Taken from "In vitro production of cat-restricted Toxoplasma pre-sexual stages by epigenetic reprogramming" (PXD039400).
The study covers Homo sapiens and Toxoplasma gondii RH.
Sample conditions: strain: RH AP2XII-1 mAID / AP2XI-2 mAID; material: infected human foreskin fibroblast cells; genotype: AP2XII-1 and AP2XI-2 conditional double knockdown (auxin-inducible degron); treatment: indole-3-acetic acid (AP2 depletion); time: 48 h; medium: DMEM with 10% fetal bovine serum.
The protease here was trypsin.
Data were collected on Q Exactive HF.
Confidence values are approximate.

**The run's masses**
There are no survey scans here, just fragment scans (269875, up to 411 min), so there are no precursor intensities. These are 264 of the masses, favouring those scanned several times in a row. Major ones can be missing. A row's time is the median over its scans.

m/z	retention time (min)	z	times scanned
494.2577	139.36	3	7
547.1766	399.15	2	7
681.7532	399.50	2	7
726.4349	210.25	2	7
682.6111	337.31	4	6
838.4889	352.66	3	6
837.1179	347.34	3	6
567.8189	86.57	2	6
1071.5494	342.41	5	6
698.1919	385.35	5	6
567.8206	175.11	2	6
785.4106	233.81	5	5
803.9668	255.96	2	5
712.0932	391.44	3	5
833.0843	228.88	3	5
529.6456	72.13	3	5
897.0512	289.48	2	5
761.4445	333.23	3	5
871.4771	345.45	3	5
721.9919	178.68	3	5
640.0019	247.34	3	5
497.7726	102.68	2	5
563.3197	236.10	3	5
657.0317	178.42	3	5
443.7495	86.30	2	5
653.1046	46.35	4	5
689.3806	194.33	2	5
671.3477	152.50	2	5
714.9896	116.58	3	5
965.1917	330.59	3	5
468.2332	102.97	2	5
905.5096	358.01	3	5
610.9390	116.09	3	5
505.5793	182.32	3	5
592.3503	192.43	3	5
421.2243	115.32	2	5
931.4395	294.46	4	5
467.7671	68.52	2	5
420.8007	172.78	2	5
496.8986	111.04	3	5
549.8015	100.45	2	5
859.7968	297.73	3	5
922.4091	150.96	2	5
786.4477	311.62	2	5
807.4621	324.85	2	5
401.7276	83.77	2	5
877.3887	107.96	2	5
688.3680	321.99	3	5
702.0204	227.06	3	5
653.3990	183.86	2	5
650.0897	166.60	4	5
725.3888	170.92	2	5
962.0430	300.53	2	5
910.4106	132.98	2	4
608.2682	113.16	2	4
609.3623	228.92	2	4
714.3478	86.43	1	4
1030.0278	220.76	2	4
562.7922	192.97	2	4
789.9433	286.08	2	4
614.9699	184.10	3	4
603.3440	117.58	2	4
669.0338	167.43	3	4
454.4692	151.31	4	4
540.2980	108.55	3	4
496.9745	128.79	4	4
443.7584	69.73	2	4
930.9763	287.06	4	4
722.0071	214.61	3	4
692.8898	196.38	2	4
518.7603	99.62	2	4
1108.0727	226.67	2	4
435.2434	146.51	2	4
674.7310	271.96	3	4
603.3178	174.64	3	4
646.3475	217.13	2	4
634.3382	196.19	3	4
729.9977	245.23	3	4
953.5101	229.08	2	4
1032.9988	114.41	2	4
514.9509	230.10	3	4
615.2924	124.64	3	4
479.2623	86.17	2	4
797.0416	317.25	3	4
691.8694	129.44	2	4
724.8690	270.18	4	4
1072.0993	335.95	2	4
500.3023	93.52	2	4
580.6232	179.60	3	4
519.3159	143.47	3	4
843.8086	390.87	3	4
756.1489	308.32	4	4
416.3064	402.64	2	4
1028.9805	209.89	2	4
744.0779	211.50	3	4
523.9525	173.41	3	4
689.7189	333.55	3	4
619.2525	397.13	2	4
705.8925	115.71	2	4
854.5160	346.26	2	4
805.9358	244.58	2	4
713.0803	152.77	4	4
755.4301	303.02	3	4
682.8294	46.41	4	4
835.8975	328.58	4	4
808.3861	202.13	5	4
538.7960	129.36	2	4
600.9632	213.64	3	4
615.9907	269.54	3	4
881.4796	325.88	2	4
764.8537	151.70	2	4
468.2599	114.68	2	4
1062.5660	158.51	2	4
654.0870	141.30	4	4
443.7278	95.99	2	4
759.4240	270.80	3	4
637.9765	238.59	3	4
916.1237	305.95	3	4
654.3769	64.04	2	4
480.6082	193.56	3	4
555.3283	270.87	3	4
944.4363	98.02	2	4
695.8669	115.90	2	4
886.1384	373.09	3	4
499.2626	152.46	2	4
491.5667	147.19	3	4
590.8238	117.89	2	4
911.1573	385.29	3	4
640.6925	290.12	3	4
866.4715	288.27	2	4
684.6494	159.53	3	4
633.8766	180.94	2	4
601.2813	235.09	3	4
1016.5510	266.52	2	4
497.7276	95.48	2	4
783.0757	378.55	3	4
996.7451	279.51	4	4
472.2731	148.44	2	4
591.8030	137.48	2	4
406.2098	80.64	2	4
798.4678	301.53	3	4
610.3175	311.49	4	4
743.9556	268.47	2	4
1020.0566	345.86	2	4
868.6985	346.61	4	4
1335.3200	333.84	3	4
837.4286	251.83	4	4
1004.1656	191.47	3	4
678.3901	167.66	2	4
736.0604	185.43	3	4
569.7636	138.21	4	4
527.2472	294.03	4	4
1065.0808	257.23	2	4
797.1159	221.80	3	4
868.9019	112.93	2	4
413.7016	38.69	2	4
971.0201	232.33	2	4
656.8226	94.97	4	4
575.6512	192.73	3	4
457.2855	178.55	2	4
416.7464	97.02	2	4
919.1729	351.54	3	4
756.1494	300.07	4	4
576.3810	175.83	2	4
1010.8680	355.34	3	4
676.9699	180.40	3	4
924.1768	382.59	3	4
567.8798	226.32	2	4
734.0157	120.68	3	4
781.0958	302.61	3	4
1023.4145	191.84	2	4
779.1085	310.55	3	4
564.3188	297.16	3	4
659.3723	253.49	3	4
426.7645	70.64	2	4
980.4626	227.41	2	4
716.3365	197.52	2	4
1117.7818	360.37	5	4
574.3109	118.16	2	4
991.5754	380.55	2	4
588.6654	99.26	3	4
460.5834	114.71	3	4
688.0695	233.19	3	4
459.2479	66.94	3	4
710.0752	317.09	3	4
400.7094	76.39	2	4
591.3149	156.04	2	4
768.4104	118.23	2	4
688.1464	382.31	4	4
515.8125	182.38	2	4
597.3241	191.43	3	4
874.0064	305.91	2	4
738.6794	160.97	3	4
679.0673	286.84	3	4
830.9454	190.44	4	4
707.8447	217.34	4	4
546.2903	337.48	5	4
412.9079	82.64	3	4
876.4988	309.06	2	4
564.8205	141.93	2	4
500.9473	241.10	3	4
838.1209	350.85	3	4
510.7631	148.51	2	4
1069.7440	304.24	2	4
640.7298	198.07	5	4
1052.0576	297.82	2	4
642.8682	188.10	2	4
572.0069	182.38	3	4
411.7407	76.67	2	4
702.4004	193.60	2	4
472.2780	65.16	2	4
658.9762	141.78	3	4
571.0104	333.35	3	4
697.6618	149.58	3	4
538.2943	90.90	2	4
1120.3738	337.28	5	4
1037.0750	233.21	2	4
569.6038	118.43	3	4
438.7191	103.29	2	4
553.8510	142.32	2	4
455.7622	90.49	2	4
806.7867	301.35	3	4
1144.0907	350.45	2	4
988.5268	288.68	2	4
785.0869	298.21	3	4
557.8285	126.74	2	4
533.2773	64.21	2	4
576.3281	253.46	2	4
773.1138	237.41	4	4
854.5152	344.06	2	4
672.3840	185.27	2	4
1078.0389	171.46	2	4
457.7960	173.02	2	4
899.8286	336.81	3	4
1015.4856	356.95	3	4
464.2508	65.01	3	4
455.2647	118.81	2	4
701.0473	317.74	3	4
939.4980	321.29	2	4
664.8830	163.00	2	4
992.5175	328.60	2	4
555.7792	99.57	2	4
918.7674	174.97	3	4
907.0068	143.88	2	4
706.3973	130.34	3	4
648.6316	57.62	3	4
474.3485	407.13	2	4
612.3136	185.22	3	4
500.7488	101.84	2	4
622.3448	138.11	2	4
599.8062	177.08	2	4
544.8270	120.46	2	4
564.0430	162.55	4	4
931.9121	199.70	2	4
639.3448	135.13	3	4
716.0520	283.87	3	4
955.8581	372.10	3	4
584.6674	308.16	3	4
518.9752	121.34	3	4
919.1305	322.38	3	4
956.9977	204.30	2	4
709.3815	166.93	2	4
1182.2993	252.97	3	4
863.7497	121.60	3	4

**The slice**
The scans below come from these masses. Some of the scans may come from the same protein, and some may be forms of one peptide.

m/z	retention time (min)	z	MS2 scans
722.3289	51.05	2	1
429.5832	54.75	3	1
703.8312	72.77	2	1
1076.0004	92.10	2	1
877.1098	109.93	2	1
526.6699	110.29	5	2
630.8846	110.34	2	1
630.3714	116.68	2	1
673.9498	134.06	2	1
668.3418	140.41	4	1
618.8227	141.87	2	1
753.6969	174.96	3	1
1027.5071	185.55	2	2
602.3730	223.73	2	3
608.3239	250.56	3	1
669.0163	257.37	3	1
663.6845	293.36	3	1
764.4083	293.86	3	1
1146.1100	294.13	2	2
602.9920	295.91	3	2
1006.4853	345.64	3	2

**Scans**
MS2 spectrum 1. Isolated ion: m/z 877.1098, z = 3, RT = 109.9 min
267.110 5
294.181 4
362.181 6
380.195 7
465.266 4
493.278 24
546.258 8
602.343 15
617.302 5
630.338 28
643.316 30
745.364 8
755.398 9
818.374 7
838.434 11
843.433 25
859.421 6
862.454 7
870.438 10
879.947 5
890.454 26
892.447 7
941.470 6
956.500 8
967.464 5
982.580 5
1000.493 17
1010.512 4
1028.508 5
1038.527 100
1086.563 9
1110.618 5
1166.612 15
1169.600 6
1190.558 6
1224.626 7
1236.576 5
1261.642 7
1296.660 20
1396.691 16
Labelled peaks: 1038.527 -> y9; 630.338 -> b5; 890.454 -> b7; 493.278 -> b4; 1000.493 -> y17^2; 1396.691 -> y12; 602.343 -> a5; 1166.612 -> y10; 838.434 -> y15-CH4SO^2; 870.438 -> y15^2; 1086.563 -> b9; 755.398 -> y6; 546.258 -> int. PGEYV; 862.454 -> a7; 380.195 -> b3; 362.181 -> b3-H2O; 941.470 -> y8; 617.302 -> b10^2; 267.110 -> b2; 294.181 -> y2
Interpretation: HELLHPYPVM[Oxidation]TEKPGEYVAQFK
Confidence in the match: 99%

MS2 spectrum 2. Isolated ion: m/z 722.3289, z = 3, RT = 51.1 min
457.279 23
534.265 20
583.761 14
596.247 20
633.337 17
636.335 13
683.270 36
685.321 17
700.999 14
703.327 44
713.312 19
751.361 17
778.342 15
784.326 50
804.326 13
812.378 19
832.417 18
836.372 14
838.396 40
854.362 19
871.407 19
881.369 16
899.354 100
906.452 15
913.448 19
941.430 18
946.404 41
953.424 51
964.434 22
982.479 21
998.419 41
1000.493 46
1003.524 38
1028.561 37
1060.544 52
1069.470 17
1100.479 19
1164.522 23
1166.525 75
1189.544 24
Labelled peaks: 703.327 -> b6; 1189.544 -> y11; 534.265 -> y5; 633.337 -> y6
Interpretation: ETLEETDASPTDNEVASNSR
Confidence in the match: 60%
Other candidates: MDGSGEQPRGGGPTSSEQIM[Oxidation]K, 15%
Different peptides fit this precursor.

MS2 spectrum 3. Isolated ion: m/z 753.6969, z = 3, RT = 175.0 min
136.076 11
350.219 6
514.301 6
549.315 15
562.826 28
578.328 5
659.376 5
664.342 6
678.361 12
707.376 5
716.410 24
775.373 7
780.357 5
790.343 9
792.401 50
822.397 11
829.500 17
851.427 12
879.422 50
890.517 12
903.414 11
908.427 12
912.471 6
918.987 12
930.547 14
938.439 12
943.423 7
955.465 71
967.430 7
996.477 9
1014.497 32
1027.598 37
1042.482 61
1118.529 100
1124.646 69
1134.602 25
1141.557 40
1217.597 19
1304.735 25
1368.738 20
Labelled peaks: 1118.529 -> y8; 955.465 -> y7; 1042.482 -> b9; 792.401 -> y6; 879.422 -> b8; 1141.557 -> b10; 1014.497 -> a9; 1217.597 -> y9; 549.315 -> y4; 851.427 -> a8; 678.361 -> y5; 938.439 -> y7-NH3; 136.076 -> immonium Y; 822.397 -> b7; 775.373 -> y6-NH3; 350.219 -> b3; 578.328 -> b5; 707.376 -> b6
Interpretation: LHVVEEDGYVYYNEFLNR
Confidence in the match: 99%

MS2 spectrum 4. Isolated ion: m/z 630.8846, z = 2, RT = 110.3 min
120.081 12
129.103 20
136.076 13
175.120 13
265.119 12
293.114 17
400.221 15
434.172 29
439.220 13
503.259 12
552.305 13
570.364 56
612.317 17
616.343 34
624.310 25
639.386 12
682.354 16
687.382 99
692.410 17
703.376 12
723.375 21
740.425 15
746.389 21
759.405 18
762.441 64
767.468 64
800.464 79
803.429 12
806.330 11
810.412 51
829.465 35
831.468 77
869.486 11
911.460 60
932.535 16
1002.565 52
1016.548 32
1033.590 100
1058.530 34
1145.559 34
Labelled peaks: 1033.590 -> y9; 762.441 -> y6; 129.103 -> y1-H2O; 439.220 -> y3; 136.076 -> immonium Y; 552.305 -> y4
Interpretation: KVTGLPLLYEK
Confidence in the match: 99%

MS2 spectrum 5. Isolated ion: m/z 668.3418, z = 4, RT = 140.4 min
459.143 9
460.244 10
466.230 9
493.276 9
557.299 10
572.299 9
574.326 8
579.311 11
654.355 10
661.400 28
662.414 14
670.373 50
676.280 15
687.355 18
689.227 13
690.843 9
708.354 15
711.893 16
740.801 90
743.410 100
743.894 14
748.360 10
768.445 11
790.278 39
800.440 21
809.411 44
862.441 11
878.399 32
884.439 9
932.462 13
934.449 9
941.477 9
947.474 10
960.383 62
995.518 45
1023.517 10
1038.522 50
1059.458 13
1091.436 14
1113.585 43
Labelled peaks: 1038.522 -> y9; 687.355 -> b5; 862.441 -> y15^2; 947.474 -> b7; 572.299 -> b9^2; 884.439 -> y7; 941.477 -> y8; 493.276 -> b4
Interpretation: HELLH[Carbamidomethyl]PYPVMTEKPGEYVAQFK
Confidence in the match: 20%
Other candidates: H[Carbamidomethyl]ELLHPYPVMTEKPGEYVAQFK, 15%
Same sequence; the site is what is uncertain.

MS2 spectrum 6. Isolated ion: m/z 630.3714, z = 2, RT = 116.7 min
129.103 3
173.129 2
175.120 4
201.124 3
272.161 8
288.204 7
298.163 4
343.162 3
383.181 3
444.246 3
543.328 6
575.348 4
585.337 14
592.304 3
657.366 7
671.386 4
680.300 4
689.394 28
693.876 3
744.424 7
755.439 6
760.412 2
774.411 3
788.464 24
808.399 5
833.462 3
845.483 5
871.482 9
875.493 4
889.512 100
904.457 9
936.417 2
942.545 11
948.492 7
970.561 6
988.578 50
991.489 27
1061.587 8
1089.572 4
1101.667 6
Labelled peaks: 889.512 -> y8; 988.578 -> y9; 689.394 -> y6; 788.464 -> y7; 272.161 -> b3; 970.561 -> y9-H2O; 1101.667 -> y10; 575.348 -> y5; 175.120 -> y1; 671.386 -> y6-H2O; 201.124 -> int. VT; 173.129 -> int. VT-CO
Interpretation: SALVTVNTVLSR
Confidence in the match: 99%

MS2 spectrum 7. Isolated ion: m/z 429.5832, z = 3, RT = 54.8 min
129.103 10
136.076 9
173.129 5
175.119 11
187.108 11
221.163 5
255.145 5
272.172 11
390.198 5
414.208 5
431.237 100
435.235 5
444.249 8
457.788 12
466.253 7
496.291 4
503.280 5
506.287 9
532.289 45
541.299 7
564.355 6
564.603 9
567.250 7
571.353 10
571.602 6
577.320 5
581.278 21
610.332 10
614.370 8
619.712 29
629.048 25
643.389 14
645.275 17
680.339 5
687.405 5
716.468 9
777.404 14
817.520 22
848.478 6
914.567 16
Labelled peaks: 817.520 -> y7; 914.567 -> y8; 457.788 -> y8^2; 187.108 -> a2; 129.103 -> y1-H2O; 716.468 -> y6
Interpretation: DVGTPTLNTIKK
Confidence in the match: 90%

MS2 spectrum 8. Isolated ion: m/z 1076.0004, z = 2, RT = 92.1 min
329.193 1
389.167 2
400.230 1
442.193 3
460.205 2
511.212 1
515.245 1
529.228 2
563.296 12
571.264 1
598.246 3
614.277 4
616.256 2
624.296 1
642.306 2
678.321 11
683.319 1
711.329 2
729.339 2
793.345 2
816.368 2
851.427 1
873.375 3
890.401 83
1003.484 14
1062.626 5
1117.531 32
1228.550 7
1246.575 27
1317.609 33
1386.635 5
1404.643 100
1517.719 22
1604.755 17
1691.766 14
Labelled peaks: 1404.643 -> y13; 890.401 -> y8; 1317.609 -> y12; 1117.531 -> y10; 1246.575 -> y11; 1517.719 -> y14; 1604.755 -> y15; 1691.766 -> y16; 1003.484 -> y9; 563.296 -> y5; 678.321 -> y6; 1228.550 -> y11-H2O; 1386.635 -> y13-H2O; 873.375 -> y8-NH3; 442.193 -> b5-H2O; 616.256 -> b7-H2O; 529.228 -> b6-H2O; 460.205 -> b5; 793.345 -> y7; 389.167 -> b4; 729.339 -> b8-H2O; 816.368 -> b9-H2O; 329.193 -> y3; 400.230 -> y4
Interpretation: SSVDASSISAENIPDDYAGPR
Confidence in the match: 99%

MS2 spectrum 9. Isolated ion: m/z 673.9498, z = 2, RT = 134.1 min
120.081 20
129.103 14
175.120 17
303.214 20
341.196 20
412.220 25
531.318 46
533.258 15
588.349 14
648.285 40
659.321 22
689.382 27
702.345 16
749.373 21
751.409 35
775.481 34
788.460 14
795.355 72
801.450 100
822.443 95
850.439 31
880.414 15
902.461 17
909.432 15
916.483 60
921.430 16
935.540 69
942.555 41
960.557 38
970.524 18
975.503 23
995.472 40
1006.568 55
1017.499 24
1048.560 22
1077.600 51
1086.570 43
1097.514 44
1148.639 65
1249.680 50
Labelled peaks: nothing assigned
Interpretation: no reliable match

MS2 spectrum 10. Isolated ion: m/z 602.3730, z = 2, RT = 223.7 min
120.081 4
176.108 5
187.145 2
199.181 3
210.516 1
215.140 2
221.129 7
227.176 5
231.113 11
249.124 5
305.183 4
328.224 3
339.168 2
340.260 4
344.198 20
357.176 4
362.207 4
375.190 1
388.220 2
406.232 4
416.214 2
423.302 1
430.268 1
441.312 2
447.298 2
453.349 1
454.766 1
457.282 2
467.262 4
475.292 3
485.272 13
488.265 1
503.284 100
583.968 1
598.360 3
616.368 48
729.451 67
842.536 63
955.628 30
Labelled peaks: 503.284 -> y5; 729.451 -> y7; 842.536 -> y8; 616.368 -> y6; 955.628 -> y9; 344.198 -> b3-H2O; 485.272 -> y5-H2O; 231.113 -> b2-H2O; 221.129 -> a2; 227.176 -> int. LL; 249.124 -> b2; 340.260 -> int. LLL; 305.183 -> y3; 357.176 -> int. PTGT; 362.207 -> b3; 406.232 -> y4; 120.081 -> immonium F; 199.181 -> int. LL-CO; 328.224 -> int. TLL; 475.292 -> b4; 598.360 -> y6-H2O; 447.298 -> a4; 187.145 -> int. TL-CO; 215.140 -> int. TL; 388.220 -> y4-H2O; 441.312 -> int. TLLL; 457.282 -> b4-H2O
Interpretation: FTLLLLPTGTK
Confidence in the match: 99%

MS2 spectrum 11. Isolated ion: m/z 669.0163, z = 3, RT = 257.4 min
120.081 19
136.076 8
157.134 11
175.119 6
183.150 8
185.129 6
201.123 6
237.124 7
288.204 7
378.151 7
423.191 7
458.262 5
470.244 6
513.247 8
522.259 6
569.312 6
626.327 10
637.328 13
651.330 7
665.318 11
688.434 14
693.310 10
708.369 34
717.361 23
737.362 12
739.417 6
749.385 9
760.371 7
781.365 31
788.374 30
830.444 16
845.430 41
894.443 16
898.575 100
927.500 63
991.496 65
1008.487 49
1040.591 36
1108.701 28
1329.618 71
Labelled peaks: 991.496 -> y8; 927.500 -> y8-CH4SO; 781.365 -> y6; 788.374 -> b6; 717.361 -> y6-CH4SO; 120.081 -> immonium F; 830.444 -> y7-CH4SO; 894.443 -> y7; 513.247 -> int. EVFH; 423.191 -> y3; 470.244 -> int. PLC[Carbamidomethyl]V; 569.312 -> int. PLC[Carbamidomethyl]VV; 522.259 -> y4; 458.262 -> y4-CH4SO
Interpretation: FQEVFHLLPLC[Carbamidomethyl]VVM[Oxidation]EK
Confidence in the match: 90%

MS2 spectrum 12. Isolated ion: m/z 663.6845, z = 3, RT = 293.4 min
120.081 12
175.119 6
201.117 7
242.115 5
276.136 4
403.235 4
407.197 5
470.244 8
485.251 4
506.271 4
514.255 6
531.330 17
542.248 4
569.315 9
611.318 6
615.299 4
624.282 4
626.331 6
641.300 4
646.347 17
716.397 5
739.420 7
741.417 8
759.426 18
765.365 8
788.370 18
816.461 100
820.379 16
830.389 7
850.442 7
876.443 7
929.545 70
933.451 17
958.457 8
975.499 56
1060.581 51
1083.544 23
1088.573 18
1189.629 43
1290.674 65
Compared with scan 11, the neutral mass is about 16.00 Da lighter. The peaks in common include scan 11's b6. Shifted by that mass: that scan's y3 to 407.197, y4 to 506.271, y6 to 765.365, y8 to 975.499.
Labelled peaks: 975.499 -> y8; 788.370 -> b6; 1088.573 -> y9; 120.081 -> immonium F; 958.457 -> y8-NH3; 765.365 -> y6; 407.197 -> y3; 506.271 -> y4; 276.136 -> b2
Interpretation: FQEVFHLLPLC[Carbamidomethyl]VVMEK
Confidence in the match: 90%
Probably co-isolated: SGPMTDITEMLGLDKLDR, 3+, precursor 664.67. Ions: 175.119 -> y1; 242.115 -> b3; 816.461 -> y7; 929.545 -> y8; 1060.581 -> y9; 1189.629 -> y10; 1290.674 -> y11

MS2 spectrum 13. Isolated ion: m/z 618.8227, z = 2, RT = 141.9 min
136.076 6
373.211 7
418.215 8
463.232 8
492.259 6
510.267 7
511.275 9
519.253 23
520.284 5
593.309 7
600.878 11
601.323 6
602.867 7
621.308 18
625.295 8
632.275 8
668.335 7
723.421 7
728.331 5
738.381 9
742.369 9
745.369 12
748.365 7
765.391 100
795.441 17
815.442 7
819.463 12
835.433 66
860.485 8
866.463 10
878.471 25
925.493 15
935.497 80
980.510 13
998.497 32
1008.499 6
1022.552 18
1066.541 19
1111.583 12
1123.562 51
Labelled peaks: 765.391 -> y6; 935.497 -> y8; 1123.562 -> y10; 878.471 -> y7; 519.253 -> y4; 1066.541 -> y9; 748.365 -> y6-NH3; 601.323 -> b6-H2O
Interpretation: LGMGLFVTENR
Confidence in the match: 90%
Probably co-isolated: NLQEM[Oxidation]ILYPIDHPEK, 3+, precursor 619.31. Ions: 373.211 -> y3; 510.267 -> y4; 625.295 -> y5; 632.275 -> b5; 738.381 -> y6; 835.433 -> y7; 998.497 -> y8; 1111.583 -> y9

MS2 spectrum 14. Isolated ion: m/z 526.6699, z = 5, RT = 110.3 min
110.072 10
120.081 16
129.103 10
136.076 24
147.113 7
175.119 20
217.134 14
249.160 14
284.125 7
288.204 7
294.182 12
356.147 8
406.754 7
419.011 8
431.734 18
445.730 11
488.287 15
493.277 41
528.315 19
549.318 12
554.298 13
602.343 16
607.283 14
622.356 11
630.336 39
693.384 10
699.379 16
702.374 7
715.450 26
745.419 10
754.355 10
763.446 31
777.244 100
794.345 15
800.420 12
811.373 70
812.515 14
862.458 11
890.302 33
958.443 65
Same neutral mass as scan 1, at another charge and at about the same time. Recurring here: scan 1's b4, b5 and y2.
Labelled peaks: 493.277 -> b4; 630.336 -> b5; 136.076 -> immonium Y; 120.081 -> immonium F; 602.343 -> a5; 294.182 -> y2; 445.730 -> b7^2; 129.103 -> y1-H2O; 110.072 -> immonium H; 147.113 -> y1
Interpretation: HELLHPYPVM[Oxidation]TEKPGEYVAQFK
Confidence in the match: 60%

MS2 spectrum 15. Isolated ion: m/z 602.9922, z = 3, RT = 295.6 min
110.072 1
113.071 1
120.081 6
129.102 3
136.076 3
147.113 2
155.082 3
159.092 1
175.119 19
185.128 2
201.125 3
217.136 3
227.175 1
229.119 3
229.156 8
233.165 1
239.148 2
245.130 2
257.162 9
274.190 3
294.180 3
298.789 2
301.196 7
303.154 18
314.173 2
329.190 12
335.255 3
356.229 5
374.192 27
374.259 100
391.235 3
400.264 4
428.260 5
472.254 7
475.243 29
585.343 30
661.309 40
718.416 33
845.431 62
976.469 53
Labelled peaks: 845.431 -> y7; 976.469 -> y8; 661.309 -> y5; 718.416 -> b6; 475.243 -> y3; 175.119 -> y1; 136.076 -> immonium Y; 314.173 -> int. ALE; 185.128 -> int. AL; 110.072 -> immonium H; 227.175 -> int. LI
Interpretation: KYALELIMAIADHYR
Confidence in the match: 90%

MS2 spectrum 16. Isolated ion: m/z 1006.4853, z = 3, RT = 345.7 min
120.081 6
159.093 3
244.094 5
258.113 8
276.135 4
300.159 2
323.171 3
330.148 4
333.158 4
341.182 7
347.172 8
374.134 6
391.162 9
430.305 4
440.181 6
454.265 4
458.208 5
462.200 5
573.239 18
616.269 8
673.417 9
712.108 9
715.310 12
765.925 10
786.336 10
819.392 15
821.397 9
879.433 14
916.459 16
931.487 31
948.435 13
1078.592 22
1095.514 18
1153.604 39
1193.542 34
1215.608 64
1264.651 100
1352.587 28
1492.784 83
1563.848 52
Labelled peaks: 1264.651 -> y11; 1193.542 -> b11-H2O; 1078.592 -> y9; 573.239 -> b5-NH3; 715.310 -> b7-NH3; 786.336 -> b8-NH3; 391.162 -> int. FQD; 347.172 -> b3; 120.081 -> immonium F; 458.208 -> b4-NH3; 462.200 -> int. AFQD; 330.148 -> b3-NH3; 333.158 -> int. AFN; 430.305 -> y4; 159.093 -> immonium W; 300.159 -> int. LDA
Interpretation: QAFQDAAAFNFWNELDAFEEKDALVK
Confidence in the match: 60%

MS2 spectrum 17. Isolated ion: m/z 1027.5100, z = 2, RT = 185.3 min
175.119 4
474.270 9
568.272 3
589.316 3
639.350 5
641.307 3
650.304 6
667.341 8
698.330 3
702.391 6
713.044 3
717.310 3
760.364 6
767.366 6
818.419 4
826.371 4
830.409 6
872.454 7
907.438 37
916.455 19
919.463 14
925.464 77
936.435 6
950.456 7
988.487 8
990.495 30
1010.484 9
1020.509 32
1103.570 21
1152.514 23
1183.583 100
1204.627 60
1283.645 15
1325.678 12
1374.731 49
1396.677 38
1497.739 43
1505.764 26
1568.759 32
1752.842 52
Labelled peaks: 1183.583 -> y10; 925.464 -> y17^2; 1752.842 -> y16; 1497.739 -> y13; 1396.677 -> y12; 907.438 -> y8; 1568.759 -> y14; 1020.509 -> y9; 916.455 -> y17-H2O^2; 474.270 -> y4; 760.364 -> y7; 175.119 -> y1; 568.272 -> int. PPSATN
Interpretation: FGPPSATNVYLFNGDIADR
Confidence in the match: 99%

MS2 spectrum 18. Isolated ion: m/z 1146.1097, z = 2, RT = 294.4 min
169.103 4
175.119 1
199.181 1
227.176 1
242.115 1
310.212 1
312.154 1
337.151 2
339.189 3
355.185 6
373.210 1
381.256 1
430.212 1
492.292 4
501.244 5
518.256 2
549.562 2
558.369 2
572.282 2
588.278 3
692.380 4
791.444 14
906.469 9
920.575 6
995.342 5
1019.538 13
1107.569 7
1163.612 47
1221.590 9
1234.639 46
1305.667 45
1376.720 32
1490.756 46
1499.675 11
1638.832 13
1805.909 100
Labelled peaks: 1805.909 -> y18; 1163.612 -> y11; 1490.756 -> y15; 1234.639 -> y12; 1305.667 -> y13; 1376.720 -> y14; 791.444 -> y7; 1019.538 -> y9; 906.469 -> y8; 501.244 -> int. PAFNA; 692.380 -> y6; 492.292 -> y4; 572.282 -> int. PAFNAA; 373.210 -> int. ITAS; 310.212 -> b3-H2O; 430.212 -> int. PAFN; 199.181 -> a2; 227.176 -> b2; 175.119 -> y1; 381.256 -> b4-H2O
Interpretation: LITASPAFNAAAGSIDVAEFLGR
Confidence in the match: 99%

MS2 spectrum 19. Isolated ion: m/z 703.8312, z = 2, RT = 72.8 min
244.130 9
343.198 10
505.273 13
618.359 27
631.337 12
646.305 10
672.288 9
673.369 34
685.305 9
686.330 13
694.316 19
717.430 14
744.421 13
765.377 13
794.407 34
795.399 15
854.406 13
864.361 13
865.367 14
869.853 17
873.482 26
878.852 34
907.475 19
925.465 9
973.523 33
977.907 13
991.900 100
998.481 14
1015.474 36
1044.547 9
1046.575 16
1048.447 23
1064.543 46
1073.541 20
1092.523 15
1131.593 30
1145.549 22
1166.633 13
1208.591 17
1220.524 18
Labelled peaks: 973.523 -> y8; 1131.593 -> y10; 744.421 -> y6; 631.337 -> y5; 646.305 -> y11^2; 1044.547 -> y9
Interpretation: DC[Carbamidomethyl]SATQLQAAWR
Confidence in the match: 90%

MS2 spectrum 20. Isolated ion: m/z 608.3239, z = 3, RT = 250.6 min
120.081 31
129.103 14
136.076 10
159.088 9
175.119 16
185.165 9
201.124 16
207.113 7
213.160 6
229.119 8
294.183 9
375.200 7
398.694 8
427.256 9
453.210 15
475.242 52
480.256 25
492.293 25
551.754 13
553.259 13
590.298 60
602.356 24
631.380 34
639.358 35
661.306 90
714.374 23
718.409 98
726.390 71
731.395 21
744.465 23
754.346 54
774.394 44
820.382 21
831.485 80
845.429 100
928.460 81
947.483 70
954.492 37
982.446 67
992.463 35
Against scan 15, the neutral mass is about 16.00 Da heavier. The peaks in common include scan 15's b6, y1, y3, y5 and y7. Moved by the same mass: scan 15's y8 to 992.463.
Labelled peaks: 845.429 -> y7; 718.409 -> b6; 661.306 -> y5; 928.460 -> y8-CH4SO; 475.242 -> y3; 774.394 -> y6; 992.463 -> y8; 175.119 -> y1; 136.076 -> immonium Y; 427.256 -> int. ALEL
Interpretation: KYALELIM[Oxidation]AIADHYR
Confidence in the match: 99%

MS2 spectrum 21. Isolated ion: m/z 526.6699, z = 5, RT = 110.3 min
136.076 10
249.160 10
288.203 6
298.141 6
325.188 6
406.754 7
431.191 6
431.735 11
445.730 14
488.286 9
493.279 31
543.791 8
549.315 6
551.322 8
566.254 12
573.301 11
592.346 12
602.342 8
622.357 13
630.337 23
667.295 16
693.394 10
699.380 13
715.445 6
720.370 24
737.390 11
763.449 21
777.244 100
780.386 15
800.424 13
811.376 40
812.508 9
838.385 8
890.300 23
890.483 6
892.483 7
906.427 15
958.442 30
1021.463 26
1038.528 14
Same neutral mass as scan 1, at another charge and at about the same time. Shared peaks include scan 1's b4, b5 and y9.
Labelled peaks: 493.279 -> b4; 630.337 -> b5; 445.730 -> b7^2; 1038.528 -> y9; 592.346 -> y5; 136.076 -> immonium Y; 543.791 -> b9^2; 602.342 -> a5
Interpretation: HELLHPYPVM[Oxidation]TEKPGEYVAQFK
Confidence in the match: 90%

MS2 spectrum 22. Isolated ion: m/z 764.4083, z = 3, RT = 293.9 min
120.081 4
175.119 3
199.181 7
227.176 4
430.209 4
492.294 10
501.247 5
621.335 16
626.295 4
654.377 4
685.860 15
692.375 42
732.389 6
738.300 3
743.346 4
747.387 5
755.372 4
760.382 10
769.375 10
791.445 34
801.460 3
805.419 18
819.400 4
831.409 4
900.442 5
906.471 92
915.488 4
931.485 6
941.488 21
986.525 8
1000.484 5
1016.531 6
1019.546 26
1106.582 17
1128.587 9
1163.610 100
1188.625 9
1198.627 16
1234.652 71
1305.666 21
The same neutral mass as scan 18, in a different charge state. The peaks in common include that scan's y4, y6, y7, y8, y9, y11, y12 and y13.
Labelled peaks: 1163.610 -> y11; 906.471 -> y8; 1234.652 -> y12; 692.375 -> y6; 791.445 -> y7; 1019.546 -> y9; 1305.666 -> y13; 1106.582 -> y10; 621.335 -> y5; 492.294 -> y4; 1128.587 -> b12; 986.525 -> b10; 199.181 -> a2; 501.247 -> int. PAFNA; 915.488 -> b9; 654.377 -> b7; 430.209 -> int. PAFN; 227.176 -> b2; 120.081 -> immonium F; 801.460 -> b8; 175.119 -> y1
Interpretation: LITASPAFNAAAGSIDVAEFLGR
Confidence in the match: 99%

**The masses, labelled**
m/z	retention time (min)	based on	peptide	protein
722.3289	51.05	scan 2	ETLEETDASPTDNEVASNSR (uncertain)	Serine/threonine-protein phosphatase (A0A7J6JWH4), if the peptide is right
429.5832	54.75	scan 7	DVGTPTLNTIKK	Serine/threonine-protein phosphatase (A0A7J6JWH4)
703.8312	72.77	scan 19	DC[Carbamidomethyl]SATQLQAAWR	Serine/threonine-protein phosphatase (A0A7J6JWH4)
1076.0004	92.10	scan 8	SSVDASSISAENIPDDYAGPR	Serine/threonine-protein phosphatase (A0A7J6JWH4)
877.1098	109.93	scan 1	HELLHPYPVM[Oxidation]TEKPGEYVAQFK	Proliferation-associated protein 2G4, putative (B9QP72)
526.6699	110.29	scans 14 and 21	HELLHPYPVM[Oxidation]TEKPGEYVAQFK	Proliferation-associated protein 2G4, putative (B9QP72)
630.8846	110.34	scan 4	KVTGLPLLYEK	Proliferation-associated protein 2G4, putative (B9QP72)
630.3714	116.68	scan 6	SALVTVNTVLSR	Serine/threonine-protein phosphatase (A0A7J6JWH4)
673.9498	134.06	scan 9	unknown	-
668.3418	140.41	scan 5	HELLH[Carbamidomethyl]PYPVMTEKPGEYVAQFK (only a guess)	Proliferation-associated protein 2G4, putative (B9QP72), if the peptide is right
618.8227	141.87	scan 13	LGMGLFVTENR	Serine/threonine-protein phosphatase (A0A7J6JWH4)
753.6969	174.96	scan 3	LHVVEEDGYVYYNEFLNR	Serine/threonine-protein phosphatase (A0A7J6JWH4)
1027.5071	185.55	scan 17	FGPPSATNVYLFNGDIADR	Serine/threonine-protein phosphatase (A0A7J6JWH4)
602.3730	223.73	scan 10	FTLLLLPTGTK	Proliferation-associated protein 2G4, putative (B9QP72)
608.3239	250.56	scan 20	KYALELIM[Oxidation]AIADHYR	Serine/threonine-protein phosphatase (A0A7J6JWH4)
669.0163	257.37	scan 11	FQEVFHLLPLC[Carbamidomethyl]VVM[Oxidation]EK	Serine/threonine-protein phosphatase (A0A7J6JWH4)
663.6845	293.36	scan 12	FQEVFHLLPLC[Carbamidomethyl]VVMEK	Serine/threonine-protein phosphatase (A0A7J6JWH4)
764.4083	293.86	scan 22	LITASPAFNAAAGSIDVAEFLGR	Serine/threonine-protein phosphatase (A0A7J6JWH4)
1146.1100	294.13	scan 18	LITASPAFNAAAGSIDVAEFLGR	Serine/threonine-protein phosphatase (A0A7J6JWH4)
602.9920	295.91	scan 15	KYALELIMAIADHYR	Serine/threonine-protein phosphatase (A0A7J6JWH4)
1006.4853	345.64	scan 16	QAFQDAAAFNFWNELDAFEEKDALVK (uncertain)	Serine/threonine-protein phosphatase (A0A7J6JWH4), if the peptide is right

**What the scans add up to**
- Scans 1, 4, 10 and 21: 3 peptides of Proliferation-associated protein 2G4, putative (BN1205_109470, B9QP72, Toxoplasma gondii). These scans cover residues 378-421 of its 462 residues. Scans 5 and 14 may belong here too.
- Scans 3, 6, 7, 8, 11, 12, 13, 15, 17, 18, 19, 20 and 22: 10 peptides of Serine/threonine-protein phosphatase (TGRH88_064690, A0A7J6JWH4, Toxoplasma gondii). These scans cover residues 66-76, 84-95, 129-140, 192-212, 240-254, 294-312, 368-383, 627-644, 720-742 and 930-941 of its 1034 residues. Scans 2 and 16 may belong here too.